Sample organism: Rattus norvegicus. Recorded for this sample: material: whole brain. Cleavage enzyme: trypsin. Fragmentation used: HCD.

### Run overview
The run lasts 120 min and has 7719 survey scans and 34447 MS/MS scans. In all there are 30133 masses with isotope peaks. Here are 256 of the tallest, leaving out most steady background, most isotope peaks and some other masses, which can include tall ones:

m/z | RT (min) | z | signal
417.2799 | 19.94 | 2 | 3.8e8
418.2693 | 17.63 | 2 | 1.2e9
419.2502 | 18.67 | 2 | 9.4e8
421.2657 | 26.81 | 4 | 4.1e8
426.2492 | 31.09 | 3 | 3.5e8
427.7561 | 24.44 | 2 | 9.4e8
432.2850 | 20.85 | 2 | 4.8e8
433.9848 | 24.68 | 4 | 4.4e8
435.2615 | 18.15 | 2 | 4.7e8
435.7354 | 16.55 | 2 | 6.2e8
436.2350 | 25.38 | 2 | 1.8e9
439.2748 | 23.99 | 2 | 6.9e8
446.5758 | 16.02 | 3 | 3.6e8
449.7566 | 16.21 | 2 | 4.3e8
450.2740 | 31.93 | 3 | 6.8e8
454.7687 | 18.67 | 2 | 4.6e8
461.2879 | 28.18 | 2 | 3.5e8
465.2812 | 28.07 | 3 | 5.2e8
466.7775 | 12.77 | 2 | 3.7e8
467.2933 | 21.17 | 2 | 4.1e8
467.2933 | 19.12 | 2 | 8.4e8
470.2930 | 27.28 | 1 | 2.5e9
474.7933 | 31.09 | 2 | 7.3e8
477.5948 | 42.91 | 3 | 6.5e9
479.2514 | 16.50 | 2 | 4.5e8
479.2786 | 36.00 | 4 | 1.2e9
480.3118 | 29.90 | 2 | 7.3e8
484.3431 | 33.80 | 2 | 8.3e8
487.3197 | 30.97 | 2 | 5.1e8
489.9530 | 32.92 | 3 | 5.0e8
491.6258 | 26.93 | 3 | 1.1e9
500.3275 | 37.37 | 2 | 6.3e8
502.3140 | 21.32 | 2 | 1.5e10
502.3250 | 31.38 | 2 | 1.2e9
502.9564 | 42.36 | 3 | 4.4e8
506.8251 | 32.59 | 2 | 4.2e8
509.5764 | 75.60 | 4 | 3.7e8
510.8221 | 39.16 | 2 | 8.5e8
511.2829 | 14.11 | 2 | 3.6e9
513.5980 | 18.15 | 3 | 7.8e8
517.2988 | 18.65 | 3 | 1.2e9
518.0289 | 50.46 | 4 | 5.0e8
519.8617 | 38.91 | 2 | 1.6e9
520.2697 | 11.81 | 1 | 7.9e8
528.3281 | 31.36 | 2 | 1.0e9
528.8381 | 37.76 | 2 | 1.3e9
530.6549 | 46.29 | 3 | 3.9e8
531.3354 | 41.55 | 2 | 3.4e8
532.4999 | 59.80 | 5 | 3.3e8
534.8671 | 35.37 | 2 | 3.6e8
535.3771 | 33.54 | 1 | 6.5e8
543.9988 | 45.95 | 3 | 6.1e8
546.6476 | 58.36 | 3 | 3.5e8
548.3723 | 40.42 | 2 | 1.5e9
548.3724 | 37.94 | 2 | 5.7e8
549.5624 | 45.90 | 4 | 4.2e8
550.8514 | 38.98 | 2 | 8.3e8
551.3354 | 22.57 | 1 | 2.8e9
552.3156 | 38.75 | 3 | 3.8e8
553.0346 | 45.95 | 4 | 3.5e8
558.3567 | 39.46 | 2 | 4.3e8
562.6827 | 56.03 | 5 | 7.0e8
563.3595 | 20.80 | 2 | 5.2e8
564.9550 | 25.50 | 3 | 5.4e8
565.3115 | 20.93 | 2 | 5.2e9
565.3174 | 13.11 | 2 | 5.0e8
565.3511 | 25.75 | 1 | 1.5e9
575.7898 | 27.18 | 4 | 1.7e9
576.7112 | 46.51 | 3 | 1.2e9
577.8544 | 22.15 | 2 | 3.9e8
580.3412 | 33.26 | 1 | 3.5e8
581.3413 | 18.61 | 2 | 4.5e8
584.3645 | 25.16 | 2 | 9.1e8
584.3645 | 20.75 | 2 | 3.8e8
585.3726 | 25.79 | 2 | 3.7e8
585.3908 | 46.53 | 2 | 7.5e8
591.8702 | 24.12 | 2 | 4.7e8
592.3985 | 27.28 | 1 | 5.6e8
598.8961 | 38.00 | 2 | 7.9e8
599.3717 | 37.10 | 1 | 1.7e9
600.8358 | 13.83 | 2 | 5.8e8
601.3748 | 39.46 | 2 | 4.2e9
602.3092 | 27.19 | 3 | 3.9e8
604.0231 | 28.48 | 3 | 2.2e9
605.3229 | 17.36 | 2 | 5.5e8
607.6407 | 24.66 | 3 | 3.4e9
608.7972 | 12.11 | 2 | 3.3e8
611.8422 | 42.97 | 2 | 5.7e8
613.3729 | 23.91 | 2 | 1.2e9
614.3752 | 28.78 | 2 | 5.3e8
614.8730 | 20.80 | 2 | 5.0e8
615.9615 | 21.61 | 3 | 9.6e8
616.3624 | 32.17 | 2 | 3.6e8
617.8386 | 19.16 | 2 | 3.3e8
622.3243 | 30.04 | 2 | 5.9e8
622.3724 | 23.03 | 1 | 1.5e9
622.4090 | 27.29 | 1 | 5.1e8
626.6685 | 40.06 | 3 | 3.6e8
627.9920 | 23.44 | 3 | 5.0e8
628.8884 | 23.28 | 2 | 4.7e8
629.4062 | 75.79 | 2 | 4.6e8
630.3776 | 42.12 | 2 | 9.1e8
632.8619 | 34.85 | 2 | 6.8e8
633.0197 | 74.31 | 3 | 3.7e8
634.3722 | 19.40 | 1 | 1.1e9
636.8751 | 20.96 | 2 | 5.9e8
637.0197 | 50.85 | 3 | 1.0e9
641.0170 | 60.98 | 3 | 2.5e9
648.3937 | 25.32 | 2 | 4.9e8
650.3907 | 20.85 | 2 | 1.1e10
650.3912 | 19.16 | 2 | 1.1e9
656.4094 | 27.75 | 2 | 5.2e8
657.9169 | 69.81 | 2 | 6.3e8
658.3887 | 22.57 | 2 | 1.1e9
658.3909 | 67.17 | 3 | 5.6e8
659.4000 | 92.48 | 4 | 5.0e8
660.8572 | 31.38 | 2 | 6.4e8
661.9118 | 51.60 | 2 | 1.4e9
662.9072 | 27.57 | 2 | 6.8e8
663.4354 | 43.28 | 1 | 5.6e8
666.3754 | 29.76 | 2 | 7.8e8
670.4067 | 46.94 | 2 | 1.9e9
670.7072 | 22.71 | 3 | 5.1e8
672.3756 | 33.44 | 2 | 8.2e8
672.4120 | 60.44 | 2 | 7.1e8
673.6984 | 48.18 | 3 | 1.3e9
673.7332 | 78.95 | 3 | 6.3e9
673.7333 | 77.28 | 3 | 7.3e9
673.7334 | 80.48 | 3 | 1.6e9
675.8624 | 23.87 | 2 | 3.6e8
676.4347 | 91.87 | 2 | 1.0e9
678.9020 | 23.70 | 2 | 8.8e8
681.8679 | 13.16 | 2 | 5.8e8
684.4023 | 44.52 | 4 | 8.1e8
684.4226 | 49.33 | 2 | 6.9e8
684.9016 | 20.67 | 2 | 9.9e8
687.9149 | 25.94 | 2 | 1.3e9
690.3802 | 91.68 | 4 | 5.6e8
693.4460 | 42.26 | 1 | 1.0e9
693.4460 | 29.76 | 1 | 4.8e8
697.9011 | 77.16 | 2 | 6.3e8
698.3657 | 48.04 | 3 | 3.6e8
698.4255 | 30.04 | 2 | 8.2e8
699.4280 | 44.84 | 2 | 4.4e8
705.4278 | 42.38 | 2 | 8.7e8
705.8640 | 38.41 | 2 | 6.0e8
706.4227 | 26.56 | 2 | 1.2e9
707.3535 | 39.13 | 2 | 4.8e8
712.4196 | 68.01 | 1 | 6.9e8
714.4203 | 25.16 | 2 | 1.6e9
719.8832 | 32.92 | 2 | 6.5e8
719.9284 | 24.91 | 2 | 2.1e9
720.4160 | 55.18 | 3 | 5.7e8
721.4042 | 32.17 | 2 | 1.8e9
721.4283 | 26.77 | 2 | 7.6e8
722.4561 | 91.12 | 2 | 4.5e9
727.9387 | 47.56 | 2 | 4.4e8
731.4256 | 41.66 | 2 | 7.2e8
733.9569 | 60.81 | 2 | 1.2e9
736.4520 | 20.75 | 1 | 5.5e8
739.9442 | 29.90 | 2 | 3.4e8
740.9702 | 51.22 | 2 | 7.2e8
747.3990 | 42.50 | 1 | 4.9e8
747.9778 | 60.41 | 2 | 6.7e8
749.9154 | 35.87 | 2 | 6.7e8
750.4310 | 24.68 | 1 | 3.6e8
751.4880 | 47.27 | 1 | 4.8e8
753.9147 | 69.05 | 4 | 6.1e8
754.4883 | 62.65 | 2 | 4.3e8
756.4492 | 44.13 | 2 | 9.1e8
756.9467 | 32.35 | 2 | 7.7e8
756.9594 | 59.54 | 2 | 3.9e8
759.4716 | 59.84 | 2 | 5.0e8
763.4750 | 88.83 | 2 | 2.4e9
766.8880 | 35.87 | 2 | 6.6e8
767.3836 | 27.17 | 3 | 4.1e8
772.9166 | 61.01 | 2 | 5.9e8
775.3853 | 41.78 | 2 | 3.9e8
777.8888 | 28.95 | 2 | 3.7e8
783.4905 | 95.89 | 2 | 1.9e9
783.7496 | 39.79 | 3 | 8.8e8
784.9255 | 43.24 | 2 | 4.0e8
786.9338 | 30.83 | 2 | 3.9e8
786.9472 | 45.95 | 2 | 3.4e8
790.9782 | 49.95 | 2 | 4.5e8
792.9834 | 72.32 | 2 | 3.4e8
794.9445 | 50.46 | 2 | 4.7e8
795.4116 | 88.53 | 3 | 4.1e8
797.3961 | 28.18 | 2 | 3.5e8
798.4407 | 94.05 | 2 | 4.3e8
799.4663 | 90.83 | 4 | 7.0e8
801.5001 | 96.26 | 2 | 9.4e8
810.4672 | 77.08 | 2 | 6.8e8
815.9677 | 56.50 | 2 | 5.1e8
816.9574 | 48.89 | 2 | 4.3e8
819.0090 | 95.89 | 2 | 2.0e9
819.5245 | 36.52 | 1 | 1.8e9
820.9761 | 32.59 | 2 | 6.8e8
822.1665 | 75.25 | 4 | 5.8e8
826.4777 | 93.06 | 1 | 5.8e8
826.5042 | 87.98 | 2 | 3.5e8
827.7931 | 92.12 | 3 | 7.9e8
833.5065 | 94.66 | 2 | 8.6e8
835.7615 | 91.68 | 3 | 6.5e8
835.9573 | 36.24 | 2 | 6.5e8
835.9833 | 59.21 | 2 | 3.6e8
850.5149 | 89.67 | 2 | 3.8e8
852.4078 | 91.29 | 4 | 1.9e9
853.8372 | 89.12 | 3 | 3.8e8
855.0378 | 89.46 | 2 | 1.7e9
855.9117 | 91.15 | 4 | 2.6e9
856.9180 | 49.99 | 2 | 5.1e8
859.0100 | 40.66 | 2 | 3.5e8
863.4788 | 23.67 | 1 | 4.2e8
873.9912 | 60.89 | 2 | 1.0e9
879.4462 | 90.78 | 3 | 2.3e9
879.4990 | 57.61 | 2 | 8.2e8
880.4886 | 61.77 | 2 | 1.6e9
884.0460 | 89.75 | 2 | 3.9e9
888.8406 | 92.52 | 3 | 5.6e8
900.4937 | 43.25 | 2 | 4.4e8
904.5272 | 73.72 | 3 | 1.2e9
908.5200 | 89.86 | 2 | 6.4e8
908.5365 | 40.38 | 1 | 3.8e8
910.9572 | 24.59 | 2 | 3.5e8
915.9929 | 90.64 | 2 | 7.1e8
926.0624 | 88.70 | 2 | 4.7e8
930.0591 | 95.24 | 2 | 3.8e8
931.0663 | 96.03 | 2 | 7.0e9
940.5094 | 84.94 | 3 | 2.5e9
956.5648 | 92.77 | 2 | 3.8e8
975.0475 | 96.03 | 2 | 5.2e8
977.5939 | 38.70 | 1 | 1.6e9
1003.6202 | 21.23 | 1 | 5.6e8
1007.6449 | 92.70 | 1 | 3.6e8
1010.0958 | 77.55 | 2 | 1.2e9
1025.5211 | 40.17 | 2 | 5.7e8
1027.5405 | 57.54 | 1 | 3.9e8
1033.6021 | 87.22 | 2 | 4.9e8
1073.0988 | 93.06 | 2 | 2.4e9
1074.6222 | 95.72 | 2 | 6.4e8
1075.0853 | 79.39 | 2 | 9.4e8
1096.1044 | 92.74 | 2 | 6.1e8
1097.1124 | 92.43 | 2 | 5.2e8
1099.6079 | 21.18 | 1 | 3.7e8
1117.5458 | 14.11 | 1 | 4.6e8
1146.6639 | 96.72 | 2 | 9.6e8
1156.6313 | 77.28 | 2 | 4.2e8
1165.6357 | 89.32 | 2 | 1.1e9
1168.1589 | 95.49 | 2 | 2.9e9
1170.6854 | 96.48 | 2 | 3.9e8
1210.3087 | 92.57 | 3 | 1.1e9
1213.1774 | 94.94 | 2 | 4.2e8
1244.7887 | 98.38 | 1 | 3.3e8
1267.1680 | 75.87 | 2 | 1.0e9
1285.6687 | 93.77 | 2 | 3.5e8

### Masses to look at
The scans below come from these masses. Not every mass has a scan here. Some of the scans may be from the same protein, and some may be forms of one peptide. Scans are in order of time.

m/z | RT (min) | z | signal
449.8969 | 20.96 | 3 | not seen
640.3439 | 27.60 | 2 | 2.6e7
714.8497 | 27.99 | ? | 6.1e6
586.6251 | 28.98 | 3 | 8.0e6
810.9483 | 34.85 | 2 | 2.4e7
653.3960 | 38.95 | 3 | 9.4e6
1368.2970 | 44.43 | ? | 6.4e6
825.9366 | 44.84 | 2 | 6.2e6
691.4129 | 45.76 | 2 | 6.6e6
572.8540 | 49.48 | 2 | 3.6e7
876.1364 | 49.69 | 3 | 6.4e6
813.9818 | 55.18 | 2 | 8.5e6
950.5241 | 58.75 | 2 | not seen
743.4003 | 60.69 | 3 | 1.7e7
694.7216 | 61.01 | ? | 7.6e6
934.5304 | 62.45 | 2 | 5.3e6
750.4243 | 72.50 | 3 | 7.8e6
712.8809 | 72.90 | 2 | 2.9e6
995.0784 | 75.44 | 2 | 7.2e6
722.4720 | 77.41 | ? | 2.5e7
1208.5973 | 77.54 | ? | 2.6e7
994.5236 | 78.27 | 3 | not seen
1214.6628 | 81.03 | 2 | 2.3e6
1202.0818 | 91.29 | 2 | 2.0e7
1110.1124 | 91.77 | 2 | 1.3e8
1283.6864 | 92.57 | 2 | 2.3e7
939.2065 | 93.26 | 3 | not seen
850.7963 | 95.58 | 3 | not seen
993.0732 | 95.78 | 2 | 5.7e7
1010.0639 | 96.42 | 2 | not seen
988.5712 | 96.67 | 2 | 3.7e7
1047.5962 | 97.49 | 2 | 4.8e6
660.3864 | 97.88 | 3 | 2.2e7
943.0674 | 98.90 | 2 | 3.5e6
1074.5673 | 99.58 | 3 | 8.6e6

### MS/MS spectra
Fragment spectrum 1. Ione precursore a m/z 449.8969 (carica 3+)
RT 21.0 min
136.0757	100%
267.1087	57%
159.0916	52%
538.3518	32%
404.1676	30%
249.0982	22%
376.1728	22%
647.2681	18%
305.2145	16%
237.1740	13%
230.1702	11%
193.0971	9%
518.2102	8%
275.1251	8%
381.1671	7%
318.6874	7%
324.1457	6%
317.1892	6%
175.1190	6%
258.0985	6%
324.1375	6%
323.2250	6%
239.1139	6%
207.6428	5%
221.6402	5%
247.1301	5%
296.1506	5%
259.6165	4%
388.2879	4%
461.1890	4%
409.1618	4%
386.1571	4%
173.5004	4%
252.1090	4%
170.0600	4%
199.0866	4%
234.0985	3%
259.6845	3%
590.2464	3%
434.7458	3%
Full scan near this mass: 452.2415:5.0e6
Interpreted peaks:
538.35 y2
267.11 b2
404.17 b3
590.25 b4
647.27 b5
324.14 b5^2
249.10 b2-18
386.16 b3-18
239.11 a2
376.17 a3
247.13 int HH-28
275.13 int HH
296.15 int HW-28
324.15 int HW
381.17 int HWG
136.08 immonium Y
159.09 immonium W
305.21 intact tag
Best hit: (+42.01)-SHHWGYSK(+304.21)
Reliability: 98%

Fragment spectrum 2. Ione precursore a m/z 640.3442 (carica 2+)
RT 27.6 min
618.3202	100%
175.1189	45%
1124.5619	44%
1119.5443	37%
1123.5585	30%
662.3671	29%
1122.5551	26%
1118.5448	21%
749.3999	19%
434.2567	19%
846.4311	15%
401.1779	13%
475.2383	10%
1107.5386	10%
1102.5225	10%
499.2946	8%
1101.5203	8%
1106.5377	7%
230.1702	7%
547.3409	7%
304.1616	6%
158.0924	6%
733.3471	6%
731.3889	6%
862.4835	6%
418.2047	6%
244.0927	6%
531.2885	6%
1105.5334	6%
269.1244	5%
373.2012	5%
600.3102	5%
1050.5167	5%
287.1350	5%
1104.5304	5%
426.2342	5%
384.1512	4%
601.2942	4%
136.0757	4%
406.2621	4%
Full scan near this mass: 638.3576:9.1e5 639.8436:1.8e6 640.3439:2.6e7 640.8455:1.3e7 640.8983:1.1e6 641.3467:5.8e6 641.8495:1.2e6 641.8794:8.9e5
Interpreted peaks:
175.12 y1
304.16 y2
418.20 y3
531.29 y4
618.32 y5
733.35 y6
846.43 y7
434.26 b1
547.34 b2
662.37 b3
749.40 b4
862.48 b5
158.09 y1-17
287.14 y2-17
401.18 y3-17
600.31 y5-18
601.29 y5-17
731.39 b4-18
406.26 a1
244.09 int NE
Best hit: (+304.21)-EIDSLNER
Reliability: 99%

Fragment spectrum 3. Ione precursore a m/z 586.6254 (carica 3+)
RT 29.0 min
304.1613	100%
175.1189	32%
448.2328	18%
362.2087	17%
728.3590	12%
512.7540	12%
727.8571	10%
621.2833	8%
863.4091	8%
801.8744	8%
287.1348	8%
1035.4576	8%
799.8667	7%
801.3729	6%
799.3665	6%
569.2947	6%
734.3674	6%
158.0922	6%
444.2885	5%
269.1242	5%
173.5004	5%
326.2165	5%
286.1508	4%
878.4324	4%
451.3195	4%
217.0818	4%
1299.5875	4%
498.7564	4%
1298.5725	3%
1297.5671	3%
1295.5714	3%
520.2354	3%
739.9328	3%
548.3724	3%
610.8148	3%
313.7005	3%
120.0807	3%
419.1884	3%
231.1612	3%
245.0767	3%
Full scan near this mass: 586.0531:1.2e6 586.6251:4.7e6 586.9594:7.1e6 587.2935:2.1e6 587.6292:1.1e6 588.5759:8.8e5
Interpreted peaks:
175.12 y1
304.16 y2
419.19 y3
520.24 y4
621.28 y5
734.37 y6
863.41 y7
1035.46 y9
231.16 b1^2
362.21 b3^2
448.23 b5^2
512.75 b6^2
569.29 b7^2
727.86 b10^2
158.09 y1-17
286.15 y2-18
287.13 y2-17
878.43 b5-17
610.81 b8-18^2
217.08 int TD
245.08 int DE
120.08 immonium F
728.36 b10^2 M+1
Best hit: (+304.21)-RFDGDELTTDER
Reliability: 99%

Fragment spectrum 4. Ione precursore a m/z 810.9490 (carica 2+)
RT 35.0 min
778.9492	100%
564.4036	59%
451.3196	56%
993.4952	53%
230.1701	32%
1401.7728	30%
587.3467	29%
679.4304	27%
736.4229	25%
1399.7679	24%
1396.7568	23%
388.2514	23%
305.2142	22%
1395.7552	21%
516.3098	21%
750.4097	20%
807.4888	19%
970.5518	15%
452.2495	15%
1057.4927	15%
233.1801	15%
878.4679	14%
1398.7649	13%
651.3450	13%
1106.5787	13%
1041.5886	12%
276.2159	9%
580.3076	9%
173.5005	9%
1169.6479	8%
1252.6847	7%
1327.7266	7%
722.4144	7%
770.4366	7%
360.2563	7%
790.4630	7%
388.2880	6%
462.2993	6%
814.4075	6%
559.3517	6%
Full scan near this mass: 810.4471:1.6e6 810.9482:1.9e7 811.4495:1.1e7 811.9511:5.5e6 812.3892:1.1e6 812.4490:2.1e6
Interpreted peaks:
451.32 y1
564.40 y2
679.43 y3
807.49 y4
970.55 y5
1041.59 y6
1169.65 y7
452.25 b1
580.31 b2
651.35 b3
814.41 b4
1057.49 b6
790.46 y4-17
516.31 b2-64
587.35 b3-64
750.41 b4-64
878.47 b5-64
993.50 b6-64
1106.58 b7-64
778.95 prec-64^2
305.21 intact tag
Best hit: (+304.21)-M(+15.99)QAYQDIK(+304.21)
Reliability: 99%

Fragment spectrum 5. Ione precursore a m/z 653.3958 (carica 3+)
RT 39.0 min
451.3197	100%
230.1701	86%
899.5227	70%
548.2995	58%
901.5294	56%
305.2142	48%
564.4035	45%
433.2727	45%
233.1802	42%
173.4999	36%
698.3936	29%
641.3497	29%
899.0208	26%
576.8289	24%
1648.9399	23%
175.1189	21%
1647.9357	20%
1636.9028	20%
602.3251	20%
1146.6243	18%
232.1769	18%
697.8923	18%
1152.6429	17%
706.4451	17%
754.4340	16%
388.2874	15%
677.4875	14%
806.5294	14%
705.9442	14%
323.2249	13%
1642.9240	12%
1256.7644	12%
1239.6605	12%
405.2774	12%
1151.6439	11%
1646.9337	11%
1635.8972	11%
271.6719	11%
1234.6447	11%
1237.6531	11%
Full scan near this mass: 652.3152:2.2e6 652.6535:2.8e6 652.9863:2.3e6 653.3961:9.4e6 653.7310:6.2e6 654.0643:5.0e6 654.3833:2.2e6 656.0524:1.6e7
Interpreted peaks:
451.32 y1
564.40 y2
677.49 y3
806.53 y4
705.94 y7^2
433.27 b1
548.30 b2
1152.64 b5
576.83 b5^2
641.35 b6^2
697.89 b7^2
754.43 b8^2
405.28 a1
305.21 intact tag
698.39 b7^2 M+1
706.45 y7^2 M+1
Best hit: (+304.21)-QDGK(+304.21)DEIIK(+304.21)
Reliability: 99%

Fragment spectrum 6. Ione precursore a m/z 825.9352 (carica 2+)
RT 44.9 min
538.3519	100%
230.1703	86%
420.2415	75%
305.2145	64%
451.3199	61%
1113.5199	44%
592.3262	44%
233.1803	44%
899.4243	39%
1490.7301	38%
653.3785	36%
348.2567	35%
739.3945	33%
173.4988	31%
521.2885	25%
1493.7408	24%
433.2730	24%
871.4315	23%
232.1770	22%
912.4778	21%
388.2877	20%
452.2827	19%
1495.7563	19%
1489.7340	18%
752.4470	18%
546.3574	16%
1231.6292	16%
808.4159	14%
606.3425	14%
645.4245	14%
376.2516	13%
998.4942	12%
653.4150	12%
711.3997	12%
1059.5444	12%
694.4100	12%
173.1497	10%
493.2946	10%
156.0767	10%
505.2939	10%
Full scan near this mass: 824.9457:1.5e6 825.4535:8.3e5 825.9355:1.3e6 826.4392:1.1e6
Interpreted peaks:
451.32 y1
538.35 y2
653.38 y3
752.45 y4
912.48 y5
1059.54 y6
1231.63 y8
420.24 b1
521.29 b2
592.33 b3
739.39 b4
899.42 b5
998.49 b6
1113.52 b7
493.29 a2
711.40 a4
871.43 a5
305.21 intact tag
Best hit: (+304.21)-DTAFC(+57.02)VDSK(+304.21)
Reliability: 99%

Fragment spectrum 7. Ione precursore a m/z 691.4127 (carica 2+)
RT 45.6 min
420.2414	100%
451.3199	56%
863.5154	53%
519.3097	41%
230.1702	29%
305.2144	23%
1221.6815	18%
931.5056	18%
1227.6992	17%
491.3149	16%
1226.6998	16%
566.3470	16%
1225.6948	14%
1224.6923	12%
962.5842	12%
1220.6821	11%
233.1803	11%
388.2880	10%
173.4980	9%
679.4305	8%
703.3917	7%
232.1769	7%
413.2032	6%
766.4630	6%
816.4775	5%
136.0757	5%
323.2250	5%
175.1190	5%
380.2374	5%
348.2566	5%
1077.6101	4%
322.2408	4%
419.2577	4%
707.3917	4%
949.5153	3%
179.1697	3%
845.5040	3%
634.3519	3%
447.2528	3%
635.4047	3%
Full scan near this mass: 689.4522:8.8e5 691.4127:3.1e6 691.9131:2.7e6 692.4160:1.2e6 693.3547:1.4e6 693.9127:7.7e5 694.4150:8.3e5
Interpreted peaks:
451.32 y1
566.35 y2
679.43 y3
766.46 y4
863.52 y5
962.58 y6
420.24 b1
519.31 b2
703.39 b4
816.48 b5
931.51 b6
845.50 y5-18
491.31 a2
413.20 int PSLD
305.21 intact tag
Best hit: (+304.21)-DVPSLDK(+304.21)
Reliability: 99%

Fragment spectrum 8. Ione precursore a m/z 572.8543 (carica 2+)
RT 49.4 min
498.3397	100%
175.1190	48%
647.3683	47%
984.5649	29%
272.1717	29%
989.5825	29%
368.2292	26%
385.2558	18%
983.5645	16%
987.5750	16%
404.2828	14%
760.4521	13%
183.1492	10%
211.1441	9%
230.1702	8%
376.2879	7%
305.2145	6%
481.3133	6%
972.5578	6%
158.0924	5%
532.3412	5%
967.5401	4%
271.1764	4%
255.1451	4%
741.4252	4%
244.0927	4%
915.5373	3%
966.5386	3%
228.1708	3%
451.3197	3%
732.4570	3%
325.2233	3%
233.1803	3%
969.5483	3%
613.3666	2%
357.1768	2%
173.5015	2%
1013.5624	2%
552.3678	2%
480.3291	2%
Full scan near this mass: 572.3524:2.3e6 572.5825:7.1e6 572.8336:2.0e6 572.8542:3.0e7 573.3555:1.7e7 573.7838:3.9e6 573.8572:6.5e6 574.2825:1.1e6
Interpreted peaks:
175.12 y1
385.26 y3
498.34 y4
613.37 y5
741.43 y6
404.28 b1
532.34 b2
647.37 b3
760.45 b4
158.09 y1-17
271.18 y2-17
368.23 y3-17
480.33 y4-18
481.31 y4-17
376.29 a1
732.46 a4
183.15 int LP-28
211.14 int LP
244.09 int QD
357.18 int QDL
305.21 intact tag
Best hit: (+304.21)-VQDLPLR
Reliability: 99%

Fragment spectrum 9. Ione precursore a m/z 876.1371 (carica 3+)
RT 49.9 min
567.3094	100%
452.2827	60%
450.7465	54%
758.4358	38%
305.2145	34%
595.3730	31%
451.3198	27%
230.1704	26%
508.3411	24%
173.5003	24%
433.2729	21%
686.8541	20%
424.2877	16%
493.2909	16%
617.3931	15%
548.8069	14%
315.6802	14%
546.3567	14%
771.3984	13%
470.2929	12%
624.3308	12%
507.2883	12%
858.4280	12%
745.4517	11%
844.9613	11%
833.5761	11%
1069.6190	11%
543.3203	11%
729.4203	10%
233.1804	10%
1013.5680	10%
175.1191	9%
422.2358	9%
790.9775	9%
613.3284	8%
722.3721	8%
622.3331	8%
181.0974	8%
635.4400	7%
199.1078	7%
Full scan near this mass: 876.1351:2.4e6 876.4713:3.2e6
Interpreted peaks:
451.32 y1
508.34 y2
595.37 y3
758.44 y4
1069.62 y7
543.32 b2
315.68 b3^2
729.42 b4
422.24 b5^2
450.75 b6^2
1013.57 b7
507.29 b7^2
622.33 b9^2
686.85 b10^2
722.37 b11^2
548.81 b8-18^2
613.33 b9-18^2
181.10 int PT-18
199.11 int PT
305.21 intact tag
Best hit: (+304.21)-THSVNGITEEANPTIYSGK(+304.21)
Reliability: 99%

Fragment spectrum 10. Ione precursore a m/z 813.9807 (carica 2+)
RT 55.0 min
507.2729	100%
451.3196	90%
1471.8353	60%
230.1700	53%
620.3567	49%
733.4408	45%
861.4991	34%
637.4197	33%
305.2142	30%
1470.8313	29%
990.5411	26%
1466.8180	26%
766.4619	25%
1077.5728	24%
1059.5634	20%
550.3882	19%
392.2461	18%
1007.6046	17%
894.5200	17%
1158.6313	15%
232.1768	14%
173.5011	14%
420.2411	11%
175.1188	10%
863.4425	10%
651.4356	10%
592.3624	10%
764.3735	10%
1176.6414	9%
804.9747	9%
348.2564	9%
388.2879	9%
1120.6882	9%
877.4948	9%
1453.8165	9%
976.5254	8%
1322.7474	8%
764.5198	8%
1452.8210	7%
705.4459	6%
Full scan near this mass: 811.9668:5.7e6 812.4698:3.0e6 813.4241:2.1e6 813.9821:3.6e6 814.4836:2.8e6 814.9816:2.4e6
Interpreted peaks:
451.32 y1
550.39 y2
651.44 y3
764.52 y4
420.24 b1
764.37 b5
863.44 b6
976.53 b7
1077.57 b8
1176.64 b9
1059.56 b8-18
1158.63 b9-18
392.25 a1
804.97 prec-18^2
305.21 intact tag
Best hit: (+304.21)-DGAESVLTVK(+304.21)
Reliability: 99%

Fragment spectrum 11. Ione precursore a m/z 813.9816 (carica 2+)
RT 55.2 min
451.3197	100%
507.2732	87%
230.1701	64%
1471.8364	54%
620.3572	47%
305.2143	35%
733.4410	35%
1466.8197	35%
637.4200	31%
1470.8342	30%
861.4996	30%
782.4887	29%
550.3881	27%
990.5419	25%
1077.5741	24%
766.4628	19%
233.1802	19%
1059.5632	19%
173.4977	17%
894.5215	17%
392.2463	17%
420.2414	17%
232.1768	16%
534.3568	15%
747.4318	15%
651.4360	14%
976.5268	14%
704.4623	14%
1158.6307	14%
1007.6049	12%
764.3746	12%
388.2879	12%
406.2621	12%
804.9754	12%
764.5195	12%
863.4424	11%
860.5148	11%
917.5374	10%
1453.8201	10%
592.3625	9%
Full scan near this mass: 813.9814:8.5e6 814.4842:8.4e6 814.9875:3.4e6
Same precursor as scan 10 and at about the same time. Recurring here: that scan's b5, b6, b7, b8, y1, y2, y3 and y4.
Interpreted peaks:
451.32 y1
550.39 y2
651.44 y3
764.52 y4
420.24 b1
764.37 b5
863.44 b6
976.53 b7
1077.57 b8
1059.56 b8-18
1158.63 b9-18
392.25 a1
804.98 prec-18^2
305.21 intact tag
Best hit: (+304.21)-DGAESVLTVK(+304.21)
Reliability: 99%

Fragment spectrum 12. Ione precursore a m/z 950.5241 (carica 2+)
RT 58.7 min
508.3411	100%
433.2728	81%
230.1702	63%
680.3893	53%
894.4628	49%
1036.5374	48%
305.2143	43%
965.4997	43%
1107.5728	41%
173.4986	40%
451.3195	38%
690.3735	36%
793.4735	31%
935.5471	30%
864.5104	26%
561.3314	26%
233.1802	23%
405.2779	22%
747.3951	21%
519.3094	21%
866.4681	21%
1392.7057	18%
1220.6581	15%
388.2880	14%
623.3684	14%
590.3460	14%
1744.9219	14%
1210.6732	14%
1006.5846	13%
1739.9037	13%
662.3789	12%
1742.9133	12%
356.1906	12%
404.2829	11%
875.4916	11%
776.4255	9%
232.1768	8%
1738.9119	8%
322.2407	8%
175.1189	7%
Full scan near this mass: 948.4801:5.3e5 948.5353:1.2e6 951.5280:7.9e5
Interpreted peaks:
451.32 y1
508.34 y2
623.37 y3
680.39 y4
793.47 y5
864.51 y6
935.55 y7
1006.58 y8
1210.67 y10
433.27 b1
561.33 b2
690.37 b3
747.40 b4
894.46 b5
965.50 b6
1036.54 b7
1107.57 b8
1220.66 b9
1392.71 b11
405.28 a1
662.38 a3
866.47 a5
305.21 intact tag
Best hit: (+304.21)-QQEGFAAALGDGK(+304.21)
Reliability: 99%

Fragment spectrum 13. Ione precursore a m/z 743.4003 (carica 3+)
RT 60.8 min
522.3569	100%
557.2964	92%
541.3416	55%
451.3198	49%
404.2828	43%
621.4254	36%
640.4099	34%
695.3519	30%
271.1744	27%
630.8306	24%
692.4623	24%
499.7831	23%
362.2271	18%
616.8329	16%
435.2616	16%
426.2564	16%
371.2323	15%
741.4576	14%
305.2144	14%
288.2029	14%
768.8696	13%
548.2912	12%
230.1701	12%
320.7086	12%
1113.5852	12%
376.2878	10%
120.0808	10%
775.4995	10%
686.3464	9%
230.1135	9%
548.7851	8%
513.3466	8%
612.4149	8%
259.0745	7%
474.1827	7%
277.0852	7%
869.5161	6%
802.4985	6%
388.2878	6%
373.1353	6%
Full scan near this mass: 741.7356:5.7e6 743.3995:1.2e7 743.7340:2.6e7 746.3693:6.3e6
Interpreted peaks:
451.32 y1
522.36 y2
621.43 y3
692.46 y4
404.28 b1
541.34 b2
271.17 b2^2
640.41 b3
320.71 b3^2
741.46 b4
371.23 b4^2
869.52 b5
435.26 b5^2
499.78 b6^2
1113.59 b7
557.30 b7^2
630.83 b8^2
695.35 b9^2
768.87 b10^2
775.50 y5-64
362.23 b4-18^2
426.26 b5-18^2
548.29 b7-18^2
548.79 b7-17^2
686.35 b9-18^2
376.29 a1
513.35 a2
612.41 a3
230.11 int TQ
259.07 int EM(+15.99)-18
277.09 int EM(+15.99)
373.14 int QED
474.18 int TQED
120.08 immonium F
305.21 intact tag
Best hit: (+304.21)-VHVTQEDFEM(+15.99)AVAK(+304.21)
Reliability: 99%

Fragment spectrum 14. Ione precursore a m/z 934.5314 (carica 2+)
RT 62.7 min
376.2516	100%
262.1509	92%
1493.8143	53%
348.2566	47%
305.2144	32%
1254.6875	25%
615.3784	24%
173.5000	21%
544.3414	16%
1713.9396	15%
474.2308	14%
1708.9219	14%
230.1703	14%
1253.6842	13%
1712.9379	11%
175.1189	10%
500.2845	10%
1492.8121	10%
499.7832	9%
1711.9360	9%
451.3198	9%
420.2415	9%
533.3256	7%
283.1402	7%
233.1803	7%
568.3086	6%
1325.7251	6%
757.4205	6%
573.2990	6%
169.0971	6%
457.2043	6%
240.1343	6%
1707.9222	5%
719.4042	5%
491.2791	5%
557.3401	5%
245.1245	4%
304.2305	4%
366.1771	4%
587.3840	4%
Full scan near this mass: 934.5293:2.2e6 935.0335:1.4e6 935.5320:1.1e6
Interpreted peaks:
175.12 y1
262.15 y2
474.23 y4
573.30 y5
757.42 y7
1253.68 y12
1492.81 y15
376.25 b1
544.34 b3
615.38 b4
245.12 y2-17
457.20 y4-17
348.26 a1
587.38 a4
169.10 int PA
240.13 int PAA
283.14 int PAN
568.31 int PANTLA
305.21 intact tag
Best hit: (+304.21)-APAAPANTLAIVPDSR
Reliability: 99%

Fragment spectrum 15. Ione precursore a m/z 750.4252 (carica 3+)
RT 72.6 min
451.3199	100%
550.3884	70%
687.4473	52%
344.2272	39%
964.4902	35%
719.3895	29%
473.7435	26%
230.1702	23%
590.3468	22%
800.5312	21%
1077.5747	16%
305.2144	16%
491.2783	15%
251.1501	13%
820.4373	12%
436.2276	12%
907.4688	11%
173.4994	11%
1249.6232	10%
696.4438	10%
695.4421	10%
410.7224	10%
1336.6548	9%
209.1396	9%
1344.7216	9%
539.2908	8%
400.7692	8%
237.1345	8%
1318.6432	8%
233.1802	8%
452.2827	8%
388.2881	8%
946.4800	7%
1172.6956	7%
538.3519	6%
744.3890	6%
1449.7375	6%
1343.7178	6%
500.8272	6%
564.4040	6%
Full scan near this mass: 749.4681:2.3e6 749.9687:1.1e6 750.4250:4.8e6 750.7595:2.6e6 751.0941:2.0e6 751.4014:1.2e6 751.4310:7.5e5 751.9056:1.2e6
Interpreted peaks:
451.32 y1
550.39 y2
687.45 y3
344.23 y3^2
800.53 y4
400.77 y4^2
500.83 y6^2
1172.70 y8
491.28 b2
590.35 b3
719.39 b4
820.44 b5
907.47 b6
964.49 b7
1077.57 b8
1249.62 b10
1336.65 b11
1449.74 b12
946.48 b7-18
1318.64 b11-18
209.14 int HV-28
237.13 int HV
251.15 int LH
305.21 intact tag
Best hit: (+304.21)-GEVETSGIGDSILHVK(+304.21)
Reliability: 99%

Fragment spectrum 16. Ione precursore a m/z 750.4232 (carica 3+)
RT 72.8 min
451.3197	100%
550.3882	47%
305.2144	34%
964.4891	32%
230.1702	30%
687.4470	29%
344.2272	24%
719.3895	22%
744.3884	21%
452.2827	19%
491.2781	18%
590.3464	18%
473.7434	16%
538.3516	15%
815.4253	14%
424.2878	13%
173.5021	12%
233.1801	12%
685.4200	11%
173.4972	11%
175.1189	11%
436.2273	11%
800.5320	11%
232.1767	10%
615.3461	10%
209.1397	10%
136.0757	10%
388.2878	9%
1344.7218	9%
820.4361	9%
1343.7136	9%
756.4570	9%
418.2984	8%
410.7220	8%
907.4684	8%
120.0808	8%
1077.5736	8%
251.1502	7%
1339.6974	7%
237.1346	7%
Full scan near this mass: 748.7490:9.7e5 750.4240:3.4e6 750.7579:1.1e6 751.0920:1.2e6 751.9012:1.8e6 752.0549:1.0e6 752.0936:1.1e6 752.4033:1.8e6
The same precursor as scan 15 and at about the same time. Recurring here: scan 15's b6, b7, b8, y1, y2, y3, y3^2 and y4.
Interpreted peaks:
451.32 y1
550.39 y2
687.45 y3
344.23 y3^2
800.53 y4
491.28 b2
590.35 b3
719.39 b4
820.44 b5
907.47 b6
964.49 b7
1077.57 b8
209.14 int HV-28
237.13 int HV
251.15 int LH
305.21 intact tag
Best hit: (+304.21)-GEVETSGIGDSILHVK(+304.21)
Reliability: 99%

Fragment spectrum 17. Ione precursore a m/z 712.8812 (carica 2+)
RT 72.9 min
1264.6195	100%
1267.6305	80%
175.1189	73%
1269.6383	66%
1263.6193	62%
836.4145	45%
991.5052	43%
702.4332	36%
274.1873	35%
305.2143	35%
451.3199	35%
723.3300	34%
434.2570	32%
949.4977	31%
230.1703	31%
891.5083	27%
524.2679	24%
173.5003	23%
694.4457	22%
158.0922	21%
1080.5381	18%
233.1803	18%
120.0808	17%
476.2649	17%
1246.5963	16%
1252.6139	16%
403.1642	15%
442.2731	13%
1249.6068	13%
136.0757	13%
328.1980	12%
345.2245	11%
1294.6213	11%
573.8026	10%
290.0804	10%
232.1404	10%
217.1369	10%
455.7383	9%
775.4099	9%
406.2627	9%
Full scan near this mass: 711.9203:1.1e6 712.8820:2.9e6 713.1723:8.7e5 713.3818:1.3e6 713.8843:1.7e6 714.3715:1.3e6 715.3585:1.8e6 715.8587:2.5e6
Interpreted peaks:
175.12 y1
232.14 y2
345.22 y3
476.26 y4
702.43 y6
991.51 y8
434.26 b1
723.33 b3
836.41 b4
949.50 b5
1080.54 b6
158.09 y1-17
328.20 y3-17
406.26 a1
403.16 int C(+57.02)EL
305.21 intact tag
Best hit: (+304.21)-EC(+57.02)ELLMLGR
Reliability: 99%

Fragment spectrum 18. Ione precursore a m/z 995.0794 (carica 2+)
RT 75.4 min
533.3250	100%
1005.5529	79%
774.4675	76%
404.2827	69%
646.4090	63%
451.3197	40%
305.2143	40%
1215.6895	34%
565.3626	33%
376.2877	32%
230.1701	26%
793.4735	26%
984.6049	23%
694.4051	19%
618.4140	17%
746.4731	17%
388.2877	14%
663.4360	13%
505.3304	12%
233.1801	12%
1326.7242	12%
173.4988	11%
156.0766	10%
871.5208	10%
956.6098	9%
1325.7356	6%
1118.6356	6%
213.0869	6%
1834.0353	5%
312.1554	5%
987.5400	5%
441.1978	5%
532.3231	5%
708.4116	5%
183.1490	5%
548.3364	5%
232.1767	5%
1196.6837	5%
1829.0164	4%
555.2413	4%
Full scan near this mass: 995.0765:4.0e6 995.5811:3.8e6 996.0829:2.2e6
Interpreted peaks:
451.32 y1
565.36 y2
694.41 y3
793.47 y4
1005.55 y6
1118.64 y7
1215.69 y8
404.28 b1
533.33 b2
646.41 b3
774.47 b4
871.52 b5
984.60 b6
1196.68 b8
548.34 y2-17
987.54 y6-18
1325.74 y9-18
1326.72 y9-17
376.29 a1
505.33 a2
618.41 a3
746.47 a4
956.61 a6
213.09 int PD
312.16 int PDV
441.20 int PDVE
555.24 int PDVEN
305.21 intact tag
Best hit: (+304.21)-VEIQPLPDVENK(+304.21)
Reliability: 99%

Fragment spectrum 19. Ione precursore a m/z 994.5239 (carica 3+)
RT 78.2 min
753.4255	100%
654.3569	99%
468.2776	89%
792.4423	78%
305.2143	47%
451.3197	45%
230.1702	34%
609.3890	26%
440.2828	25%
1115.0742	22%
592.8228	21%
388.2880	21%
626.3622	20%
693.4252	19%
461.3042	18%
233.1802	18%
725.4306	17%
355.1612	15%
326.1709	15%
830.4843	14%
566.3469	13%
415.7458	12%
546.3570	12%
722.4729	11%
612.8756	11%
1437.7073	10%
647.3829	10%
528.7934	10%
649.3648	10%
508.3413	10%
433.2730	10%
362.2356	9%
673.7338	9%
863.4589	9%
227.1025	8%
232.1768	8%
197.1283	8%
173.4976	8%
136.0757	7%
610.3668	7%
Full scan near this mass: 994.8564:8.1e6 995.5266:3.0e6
Interpreted peaks:
451.32 y1
566.35 y2
792.44 y4
612.88 y5^2
1115.07 y13^2
468.28 b1
654.36 b2
753.43 b3
440.28 a1
626.36 a2
725.43 a3
197.13 int VP
227.10 int PE
326.17 int PVE
136.08 immonium Y
305.21 intact tag
Best hit: (+304.21)-YWVPVEYEEEEK(+304.21)PEDK(+304.21)
Reliability: 90%

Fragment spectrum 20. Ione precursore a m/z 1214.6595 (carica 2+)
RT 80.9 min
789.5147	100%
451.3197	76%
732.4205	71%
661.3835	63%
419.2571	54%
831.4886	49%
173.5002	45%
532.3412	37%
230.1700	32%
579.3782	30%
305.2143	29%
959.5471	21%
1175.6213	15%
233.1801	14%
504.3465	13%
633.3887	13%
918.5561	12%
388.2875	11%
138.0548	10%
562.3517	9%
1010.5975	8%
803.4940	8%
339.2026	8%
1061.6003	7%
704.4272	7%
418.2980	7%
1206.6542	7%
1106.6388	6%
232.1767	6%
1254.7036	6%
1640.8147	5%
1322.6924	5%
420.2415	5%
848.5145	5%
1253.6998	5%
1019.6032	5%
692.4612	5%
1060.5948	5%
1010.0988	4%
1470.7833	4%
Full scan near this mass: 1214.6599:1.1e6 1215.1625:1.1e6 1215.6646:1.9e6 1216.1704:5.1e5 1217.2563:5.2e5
Interpreted peaks:
451.32 y1
579.38 y2
692.46 y3
789.51 y4
918.56 y5
1019.60 y6
1106.64 y7
1253.70 y8
419.26 b1
532.34 b2
661.38 b3
732.42 b4
831.49 b5
959.55 b6
1060.59 b7
1175.62 b8
1322.69 b9
562.35 y2-17
504.35 a2
633.39 a3
704.43 a4
803.49 a5
339.20 int PLQ
305.21 intact tag
1254.70 y8 M+1
Best hit: (+304.21)-NLEAVQTDFSTEPLQK(+304.21)
Reliability: 99%

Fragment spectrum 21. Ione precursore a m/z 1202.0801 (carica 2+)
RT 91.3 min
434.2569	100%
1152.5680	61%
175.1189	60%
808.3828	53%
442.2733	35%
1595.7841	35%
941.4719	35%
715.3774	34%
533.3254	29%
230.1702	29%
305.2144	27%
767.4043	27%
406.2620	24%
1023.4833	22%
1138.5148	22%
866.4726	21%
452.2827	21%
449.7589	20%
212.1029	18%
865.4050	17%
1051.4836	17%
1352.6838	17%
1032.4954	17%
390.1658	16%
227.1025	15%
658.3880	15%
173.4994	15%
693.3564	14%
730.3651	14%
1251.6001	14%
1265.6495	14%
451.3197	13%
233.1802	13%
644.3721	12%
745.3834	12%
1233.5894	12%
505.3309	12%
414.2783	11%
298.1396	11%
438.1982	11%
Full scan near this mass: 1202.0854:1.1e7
Interpreted peaks:
175.12 y1
715.38 y5
941.47 y7
1152.57 y9
1265.65 y10
1352.68 y11
1595.78 y13
434.26 b1
533.33 b2
693.36 b3
808.38 b4
865.41 b5
1051.48 b6
1138.51 b7
1251.60 b8
1233.59 b8-18
406.26 a1
505.33 a2
1023.48 a6
212.10 int PN
227.10 int PE
390.17 int PEY
438.20 int PNPE
305.21 intact tag
Best hit: (+304.21)-EVC(+57.02)DGWSLPNPEYYTLR
Reliability: 99%

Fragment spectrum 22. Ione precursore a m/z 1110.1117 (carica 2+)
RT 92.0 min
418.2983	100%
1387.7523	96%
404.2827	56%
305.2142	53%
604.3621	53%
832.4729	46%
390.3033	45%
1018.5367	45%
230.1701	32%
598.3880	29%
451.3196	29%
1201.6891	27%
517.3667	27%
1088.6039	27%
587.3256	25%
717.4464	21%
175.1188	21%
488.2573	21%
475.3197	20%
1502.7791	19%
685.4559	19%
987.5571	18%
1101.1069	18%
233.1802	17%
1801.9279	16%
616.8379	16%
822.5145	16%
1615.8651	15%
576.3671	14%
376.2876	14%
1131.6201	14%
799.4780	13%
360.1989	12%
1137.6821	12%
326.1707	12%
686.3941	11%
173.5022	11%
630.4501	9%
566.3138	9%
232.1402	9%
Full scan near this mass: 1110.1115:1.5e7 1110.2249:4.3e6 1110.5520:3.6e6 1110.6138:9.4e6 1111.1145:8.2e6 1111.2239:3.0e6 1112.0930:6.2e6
Interpreted peaks:
175.12 y1
232.14 y2
360.20 y3
488.26 y4
587.33 y5
686.39 y6
799.48 y7
987.56 y9
1088.60 y10
1201.69 y11
1387.75 y13
1502.78 y14
1615.87 y15
1801.93 y17
418.30 b1
475.32 b2
604.36 b3
717.45 b4
832.47 b5
1018.54 b7
1131.62 b8
390.30 a1
576.37 a3
1101.11 prec-18^2
305.21 intact tag
Best hit: (+304.21)-LGELDGEITSTLVVQQGR
Reliability: 99%

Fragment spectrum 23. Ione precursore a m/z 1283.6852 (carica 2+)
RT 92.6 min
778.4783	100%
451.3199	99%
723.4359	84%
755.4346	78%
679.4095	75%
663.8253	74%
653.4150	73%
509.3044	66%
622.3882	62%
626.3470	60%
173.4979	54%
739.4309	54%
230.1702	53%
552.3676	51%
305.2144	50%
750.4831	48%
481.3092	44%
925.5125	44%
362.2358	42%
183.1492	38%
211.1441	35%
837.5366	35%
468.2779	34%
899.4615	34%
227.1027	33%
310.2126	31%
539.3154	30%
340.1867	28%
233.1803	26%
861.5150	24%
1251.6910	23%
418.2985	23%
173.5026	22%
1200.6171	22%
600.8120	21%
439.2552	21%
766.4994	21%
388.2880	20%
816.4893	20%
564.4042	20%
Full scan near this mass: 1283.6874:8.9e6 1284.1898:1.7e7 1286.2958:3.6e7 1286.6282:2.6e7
Interpreted peaks:
451.32 y1
552.37 y2
653.42 y3
766.50 y4
837.54 y5
362.24 b1
509.30 b2
622.39 b3
679.41 b4
778.48 b5
925.51 b6
861.52 b6-64
481.31 a2
750.48 a5
1251.69 prec-64^2
305.21 intact tag
Best hit: (+304.21)-GFLGVM(+15.99)PAYSAAEDALTTK(+304.21)
Reliability: 99%

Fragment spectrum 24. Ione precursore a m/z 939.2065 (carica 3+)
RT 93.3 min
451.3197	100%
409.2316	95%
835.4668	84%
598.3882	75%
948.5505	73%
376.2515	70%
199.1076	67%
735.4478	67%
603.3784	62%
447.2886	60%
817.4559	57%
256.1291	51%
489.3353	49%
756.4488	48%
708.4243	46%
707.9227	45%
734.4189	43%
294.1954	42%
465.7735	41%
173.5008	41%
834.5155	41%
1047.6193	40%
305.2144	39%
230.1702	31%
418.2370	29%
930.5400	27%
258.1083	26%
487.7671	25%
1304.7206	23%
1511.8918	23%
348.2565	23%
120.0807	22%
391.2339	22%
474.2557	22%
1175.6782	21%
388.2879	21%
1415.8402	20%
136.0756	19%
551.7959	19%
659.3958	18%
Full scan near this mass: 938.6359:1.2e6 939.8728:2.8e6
Interpreted peaks:
451.32 y1
598.39 y2
735.45 y3
834.52 y4
659.40 y9^2
707.92 y10^2
1511.89 y11
756.45 y11^2
376.25 b1
489.34 b2
603.38 b3
734.42 b4
835.47 b5
948.55 b6
1047.62 b7
1175.68 b8
1304.72 b9
817.46 b5-18
930.54 b6-18
348.26 a1
258.11 int QE
391.23 int PPPV
120.08 immonium F
305.21 intact tag
708.42 y10^2 M+1
Best hit: (+304.21)-ALNMTLVQEPPPVSTVVHFK(+304.21)
Reliability: 99%

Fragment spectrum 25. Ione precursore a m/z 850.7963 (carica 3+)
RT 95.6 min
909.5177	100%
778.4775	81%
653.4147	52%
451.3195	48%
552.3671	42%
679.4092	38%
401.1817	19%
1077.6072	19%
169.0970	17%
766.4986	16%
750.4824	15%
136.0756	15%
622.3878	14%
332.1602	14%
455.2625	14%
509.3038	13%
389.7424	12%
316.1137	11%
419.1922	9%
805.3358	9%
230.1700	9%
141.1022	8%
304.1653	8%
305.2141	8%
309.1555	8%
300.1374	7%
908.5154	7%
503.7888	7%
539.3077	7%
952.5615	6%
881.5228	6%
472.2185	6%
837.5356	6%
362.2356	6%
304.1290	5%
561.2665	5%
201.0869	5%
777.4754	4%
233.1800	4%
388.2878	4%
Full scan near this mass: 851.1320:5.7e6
Against scan 23, the neutral mass is about 15.99 Da lighter. Shared peaks include that scan's b3, b4, b5, y1, y2, y3, y4 and y5. Shifted by that mass: scan 23's b6 to 909.52.
Interpreted peaks:
451.32 y1
552.37 y2
653.41 y3
766.50 y4
837.54 y5
952.56 y6
362.24 b1
509.30 b2
622.39 b3
679.41 b4
778.48 b5
909.52 b6
1077.61 b8
750.48 a5
881.52 a6
141.10 int PA-28
169.10 int PA
201.09 int AE
300.14 int MPA
316.11 int AED
332.16 int PAY
419.19 int PAYS
561.27 int PAYSAA
136.08 immonium Y
305.21 intact tag
Best hit: (+304.21)-GFLGVMPAYSAAEDALTTK(+304.21)
Reliability: 99%

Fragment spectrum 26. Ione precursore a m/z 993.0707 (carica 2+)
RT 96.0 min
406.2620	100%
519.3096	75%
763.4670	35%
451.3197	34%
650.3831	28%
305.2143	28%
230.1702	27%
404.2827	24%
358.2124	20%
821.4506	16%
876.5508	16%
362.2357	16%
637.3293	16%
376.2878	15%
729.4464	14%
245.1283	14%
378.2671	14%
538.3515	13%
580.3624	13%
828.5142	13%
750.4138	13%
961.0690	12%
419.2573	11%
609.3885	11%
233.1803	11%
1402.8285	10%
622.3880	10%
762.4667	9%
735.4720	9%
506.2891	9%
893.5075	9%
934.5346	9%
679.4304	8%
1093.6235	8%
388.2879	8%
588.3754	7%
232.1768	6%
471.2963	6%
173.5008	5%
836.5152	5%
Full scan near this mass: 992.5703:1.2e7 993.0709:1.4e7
Interpreted peaks:
451.32 y1
580.36 y2
679.43 y3
404.28 b1
519.31 b2
729.45 b4
828.51 b5
893.51 y5-64
1093.62 y7-64
1402.83 y10-64
376.29 a1
961.07 prec-64^2
305.21 intact tag
Best hit: (+304.21)-VDPLVSLM(+15.99)MVEK(+304.21)
Reliability: 50%
Close rivals: (+304.21)-VDPLVSLMM(+15.99)VEK(+304.21) (45%)
Likely co-fragmented peptide: (+304.21)-NSMIALVDNLASK(+304.21), 2+, precursor 992.57. Ions: b2 506.29, y2 538.35, y3 609.39, b3 637.33, b4 750.41, b5 821.45, y5 836.52, b6 934.53

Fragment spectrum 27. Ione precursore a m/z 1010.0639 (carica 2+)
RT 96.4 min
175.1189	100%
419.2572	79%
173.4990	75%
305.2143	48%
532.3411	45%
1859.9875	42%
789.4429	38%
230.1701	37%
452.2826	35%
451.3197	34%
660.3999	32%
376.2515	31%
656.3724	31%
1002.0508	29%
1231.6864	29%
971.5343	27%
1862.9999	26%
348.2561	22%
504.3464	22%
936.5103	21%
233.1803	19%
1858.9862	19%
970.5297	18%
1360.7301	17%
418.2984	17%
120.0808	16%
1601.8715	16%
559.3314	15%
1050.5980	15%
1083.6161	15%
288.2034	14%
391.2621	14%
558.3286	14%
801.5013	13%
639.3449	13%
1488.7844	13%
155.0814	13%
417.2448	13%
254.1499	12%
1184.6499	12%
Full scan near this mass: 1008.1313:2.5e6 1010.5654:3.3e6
Interpreted peaks:
175.12 y1
656.37 y6
970.53 y10
1083.62 y11
419.26 b1
532.34 b2
660.40 b3
789.44 b4
936.51 b5
639.34 y6-17
391.26 a1
504.35 a2
155.08 int PG
254.15 int PGV
120.08 immonium F
305.21 intact tag
Best hit: (+304.21)-NLQEFLGGLSPGVLDR
Reliability: 99%

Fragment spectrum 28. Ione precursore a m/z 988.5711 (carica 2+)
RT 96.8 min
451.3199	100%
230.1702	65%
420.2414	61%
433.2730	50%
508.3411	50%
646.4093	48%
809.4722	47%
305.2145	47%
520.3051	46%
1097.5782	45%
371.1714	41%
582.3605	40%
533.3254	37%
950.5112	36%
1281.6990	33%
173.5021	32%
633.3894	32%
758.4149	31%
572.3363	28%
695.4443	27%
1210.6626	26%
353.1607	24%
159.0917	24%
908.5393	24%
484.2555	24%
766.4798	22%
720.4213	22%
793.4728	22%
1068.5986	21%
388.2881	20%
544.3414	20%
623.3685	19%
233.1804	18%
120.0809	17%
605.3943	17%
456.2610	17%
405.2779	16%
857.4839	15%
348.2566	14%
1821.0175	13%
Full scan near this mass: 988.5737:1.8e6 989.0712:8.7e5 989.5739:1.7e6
Interpreted peaks:
451.32 y1
508.34 y2
623.37 y3
793.47 y5
1068.60 y7
420.24 b1
533.33 b2
646.41 b3
809.47 b4
908.54 b5
120.08 immonium F
305.21 intact tag
Best hit: (+304.21)-DILYVFQGIDGK(+304.21)
Reliability: 99%

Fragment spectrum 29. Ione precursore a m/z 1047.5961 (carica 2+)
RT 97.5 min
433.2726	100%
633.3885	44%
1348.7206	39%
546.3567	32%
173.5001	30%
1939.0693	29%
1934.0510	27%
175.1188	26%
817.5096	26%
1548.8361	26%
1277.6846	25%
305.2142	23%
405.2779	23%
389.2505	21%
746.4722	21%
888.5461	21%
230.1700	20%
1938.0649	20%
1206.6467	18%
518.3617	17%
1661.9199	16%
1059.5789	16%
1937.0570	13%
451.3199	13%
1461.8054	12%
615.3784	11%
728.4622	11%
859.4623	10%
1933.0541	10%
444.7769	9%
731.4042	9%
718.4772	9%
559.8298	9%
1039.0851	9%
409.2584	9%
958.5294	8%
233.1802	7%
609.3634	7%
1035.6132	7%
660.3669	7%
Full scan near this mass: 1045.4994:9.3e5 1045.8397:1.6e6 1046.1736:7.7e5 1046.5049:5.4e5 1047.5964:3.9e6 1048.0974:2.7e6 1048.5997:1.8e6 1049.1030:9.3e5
Interpreted peaks:
175.12 y1
389.25 y3
660.37 y6
731.40 y7
859.46 y8
958.53 y9
1059.58 y10
1206.65 y11
1277.68 y12
1348.72 y13
1461.81 y14
1548.84 y15
1661.92 y16
433.27 b1
546.36 b2
633.39 b3
746.47 b4
817.51 b5
888.55 b6
1035.61 b7
615.38 b3-18
728.46 b4-18
405.28 a1
518.36 a2
718.48 a4
1039.09 prec-17^2
305.21 intact tag
Best hit: (+304.21)-QISIAAFTVQAAAETLR
Reliability: 99%

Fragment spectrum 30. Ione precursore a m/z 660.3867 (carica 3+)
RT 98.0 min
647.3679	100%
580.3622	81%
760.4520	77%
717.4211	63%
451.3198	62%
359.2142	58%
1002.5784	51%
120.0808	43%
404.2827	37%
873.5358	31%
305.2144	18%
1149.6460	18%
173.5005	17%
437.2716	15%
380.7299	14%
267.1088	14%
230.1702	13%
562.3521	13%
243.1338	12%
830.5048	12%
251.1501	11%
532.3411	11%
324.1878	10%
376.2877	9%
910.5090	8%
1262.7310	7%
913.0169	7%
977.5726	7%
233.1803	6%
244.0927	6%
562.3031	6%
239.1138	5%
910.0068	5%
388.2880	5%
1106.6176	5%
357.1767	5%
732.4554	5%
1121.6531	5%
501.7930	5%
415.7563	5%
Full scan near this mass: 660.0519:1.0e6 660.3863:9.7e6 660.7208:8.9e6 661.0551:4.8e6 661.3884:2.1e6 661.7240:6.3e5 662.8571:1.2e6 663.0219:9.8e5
Interpreted peaks:
451.32 y1
580.36 y2
717.42 y3
359.21 y3^2
830.50 y4
415.76 y4^2
977.57 y5
1106.62 y6
404.28 b1
532.34 b2
647.37 b3
760.45 b4
873.54 b5
1002.58 b6
1149.65 b7
1262.73 b8
562.35 y2-18
376.29 a1
732.46 a4
1121.65 a7
239.11 int HE-28
243.13 int LE
244.09 int QD
251.15 int LH
267.11 int HE
357.18 int QDL
120.08 immonium F
305.21 intact tag
Best hit: (+304.21)-VQDLLEFLHEK(+304.21)
Reliability: 99%

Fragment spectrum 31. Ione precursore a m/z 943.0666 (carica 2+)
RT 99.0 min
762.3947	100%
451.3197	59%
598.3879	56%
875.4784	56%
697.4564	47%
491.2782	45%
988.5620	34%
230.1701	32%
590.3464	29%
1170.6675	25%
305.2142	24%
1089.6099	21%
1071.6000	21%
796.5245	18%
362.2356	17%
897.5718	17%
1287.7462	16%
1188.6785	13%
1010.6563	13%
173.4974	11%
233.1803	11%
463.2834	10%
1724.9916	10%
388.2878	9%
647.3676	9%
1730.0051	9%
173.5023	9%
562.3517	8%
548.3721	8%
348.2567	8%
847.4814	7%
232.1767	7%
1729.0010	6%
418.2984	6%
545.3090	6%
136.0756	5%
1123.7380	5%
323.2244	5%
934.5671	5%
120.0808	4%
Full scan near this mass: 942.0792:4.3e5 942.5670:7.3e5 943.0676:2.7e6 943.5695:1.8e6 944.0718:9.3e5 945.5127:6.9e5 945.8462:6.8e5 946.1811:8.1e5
Interpreted peaks:
451.32 y1
598.39 y2
697.46 y3
796.52 y4
897.57 y5
1010.66 y6
1123.74 y7
362.24 b1
491.28 b2
590.35 b3
647.37 b4
762.39 b5
875.48 b6
988.56 b7
1089.61 b8
1188.68 b9
1287.75 b10
1071.60 b8-18
1170.67 b9-18
463.28 a2
562.35 a3
847.48 a6
120.08 immonium F
305.21 intact tag
Best hit: (+304.21)-GEVGDILTVVFK(+304.21)
Reliability: 99%

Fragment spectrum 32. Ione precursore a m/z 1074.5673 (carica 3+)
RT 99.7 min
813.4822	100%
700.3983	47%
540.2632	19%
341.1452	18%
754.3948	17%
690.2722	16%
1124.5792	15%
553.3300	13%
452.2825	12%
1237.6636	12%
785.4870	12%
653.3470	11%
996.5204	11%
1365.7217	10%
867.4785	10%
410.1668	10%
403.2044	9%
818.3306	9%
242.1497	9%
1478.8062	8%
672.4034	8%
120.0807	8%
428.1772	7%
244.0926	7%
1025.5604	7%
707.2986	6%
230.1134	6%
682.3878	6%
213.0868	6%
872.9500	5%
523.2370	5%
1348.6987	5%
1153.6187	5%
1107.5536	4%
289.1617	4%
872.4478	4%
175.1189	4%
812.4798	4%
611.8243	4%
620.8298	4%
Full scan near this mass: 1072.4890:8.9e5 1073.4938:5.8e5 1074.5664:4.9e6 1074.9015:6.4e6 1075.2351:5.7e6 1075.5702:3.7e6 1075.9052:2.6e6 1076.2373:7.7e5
Interpreted peaks:
175.12 y1
289.16 y2
403.20 y3
540.26 y4
653.35 y5
754.39 y6
867.48 y7
996.52 y8
1124.58 y9
1237.66 y10
1365.72 y11
1478.81 y12
452.28 b1
553.33 b2
700.40 b3
813.48 b4
1025.56 b6
1153.62 b7
523.24 y4-17
1107.55 y9-17
1348.70 y11-17
682.39 b3-18
672.40 a3
785.49 a4
213.09 int PD
242.15 int QL
244.09 int DQ
341.15 int PDQ
428.18 int PDQS
690.27 int PDQSFD
120.08 immonium F
Best hit: (+304.21)-FTFIPDQSFDQLLQLQEITLHNNR
Reliability: 99%

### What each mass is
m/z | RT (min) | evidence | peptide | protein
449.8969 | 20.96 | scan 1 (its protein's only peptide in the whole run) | (+42.01)-SHHWGYSK(+304.21) | Ca2 (rests on one peptide)
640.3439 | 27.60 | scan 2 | (+304.21)-EIDSLNER | Wdr37
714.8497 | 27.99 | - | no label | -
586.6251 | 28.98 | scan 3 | (+304.21)-RFDGDELTTDER | Zzef1
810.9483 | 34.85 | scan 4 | (+304.21)-M(+15.99)QAYQDIK(+304.21) | Gpm6b
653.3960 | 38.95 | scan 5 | (+304.21)-QDGK(+304.21)DEIIK(+304.21) | Cyfip2
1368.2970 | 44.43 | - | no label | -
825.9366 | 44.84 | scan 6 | (+304.21)-DTAFC(+57.02)VDSK(+304.21) | Lgi3
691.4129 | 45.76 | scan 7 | (+304.21)-DVPSLDK(+304.21) | Gtf2h4
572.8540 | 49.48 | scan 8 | (+304.21)-VQDLPLR | Lgi3
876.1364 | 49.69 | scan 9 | (+304.21)-THSVNGITEEANPTIYSGK(+304.21) | Csde1
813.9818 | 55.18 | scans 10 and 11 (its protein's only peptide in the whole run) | (+304.21)-DGAESVLTVK(+304.21) | Adgrf5 (rests on one peptide)
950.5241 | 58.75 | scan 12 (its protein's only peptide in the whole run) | (+304.21)-QQEGFAAALGDGK(+304.21) | Mrpl20 (rests on one peptide)
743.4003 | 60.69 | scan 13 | (+304.21)-VHVTQEDFEM(+15.99)AVAK(+304.21) | Psmc5
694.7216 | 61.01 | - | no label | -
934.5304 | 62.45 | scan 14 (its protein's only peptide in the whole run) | (+304.21)-APAAPANTLAIVPDSR | Trpm3 (rests on one peptide)
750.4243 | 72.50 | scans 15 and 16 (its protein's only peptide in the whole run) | (+304.21)-GEVETSGIGDSILHVK(+304.21) | Zc3h11a (rests on one peptide)
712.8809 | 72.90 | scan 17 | (+304.21)-EC(+57.02)ELLMLGR | Zzef1
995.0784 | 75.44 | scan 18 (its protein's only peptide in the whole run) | (+304.21)-VEIQPLPDVENK(+304.21) | Map7d2 (rests on one peptide)
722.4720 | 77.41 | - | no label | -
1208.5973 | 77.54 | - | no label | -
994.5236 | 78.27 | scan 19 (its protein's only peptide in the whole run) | (+304.21)-YWVPVEYEEEEK(+304.21)PEDK(+304.21) | Flii (rests on one peptide)
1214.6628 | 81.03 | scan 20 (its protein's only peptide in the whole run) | (+304.21)-NLEAVQTDFSTEPLQK(+304.21) | Preb (rests on one peptide)
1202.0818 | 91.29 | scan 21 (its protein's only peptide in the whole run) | (+304.21)-EVC(+57.02)DGWSLPNPEYYTLR | Elmo2 (rests on one peptide)
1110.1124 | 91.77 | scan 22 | (+304.21)-LGELDGEITSTLVVQQGR | Adam22
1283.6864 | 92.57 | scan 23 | (+304.21)-GFLGVM(+15.99)PAYSAAEDALTTK(+304.21) | Crym
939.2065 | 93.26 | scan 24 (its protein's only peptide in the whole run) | (+304.21)-ALNMTLVQEPPPVSTVVHFK(+304.21) | Tns3 (rests on one peptide)
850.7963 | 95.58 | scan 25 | (+304.21)-GFLGVMPAYSAAEDALTTK(+304.21) | Crym
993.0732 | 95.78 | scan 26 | (+304.21)-VDPLVSLM(+15.99)MVEK(+304.21) (site uncertain) | Psmc5
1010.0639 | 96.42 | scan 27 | (+304.21)-NLQEFLGGLSPGVLDR | Gtf2h4
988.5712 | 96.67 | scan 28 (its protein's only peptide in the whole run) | (+304.21)-DILYVFQGIDGK(+304.21) | Tubgcp3 (rests on one peptide)
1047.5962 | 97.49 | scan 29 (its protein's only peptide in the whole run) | (+304.21)-QISIAAFTVQAAAETLR | Folh1 (rests on one peptide)
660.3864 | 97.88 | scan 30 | (+304.21)-VQDLLEFLHEK(+304.21) | Trio
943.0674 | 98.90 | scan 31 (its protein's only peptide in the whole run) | (+304.21)-GEVGDILTVVFK(+304.21) | Heph (rests on one peptide)
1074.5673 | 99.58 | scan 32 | (+304.21)-FTFIPDQSFDQLLQLQEITLHNNR | Omg

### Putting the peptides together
- Scans 3 and 17: 2 peptides of Zinc finger ZZ-type and EF-hand domain containing 1 (Zzef1, D3ZG78). These scans cover residues 943-951 and 2506-2517 of its 2965 residues.
- Scans 6 and 8: 2 peptides of Leucine-rich repeat LGI family, member 3 (Lgi3, D3ZN61). These scans cover residues 48-56 and 208-214 of its 548 residues.
- Scans 7 and 27: 2 peptides of General transcription factor IIH subunit 4 (Gtf2h4, Q6MG20). These scans cover residues 19-34 and 145-151 of its 463 residues.
- Scans 13 and 26: 2 peptides of 26S proteasome regulatory subunit 8 (Psmc5, P62198). These scans cover residues 131-142 and 376-389 of its 406 residues.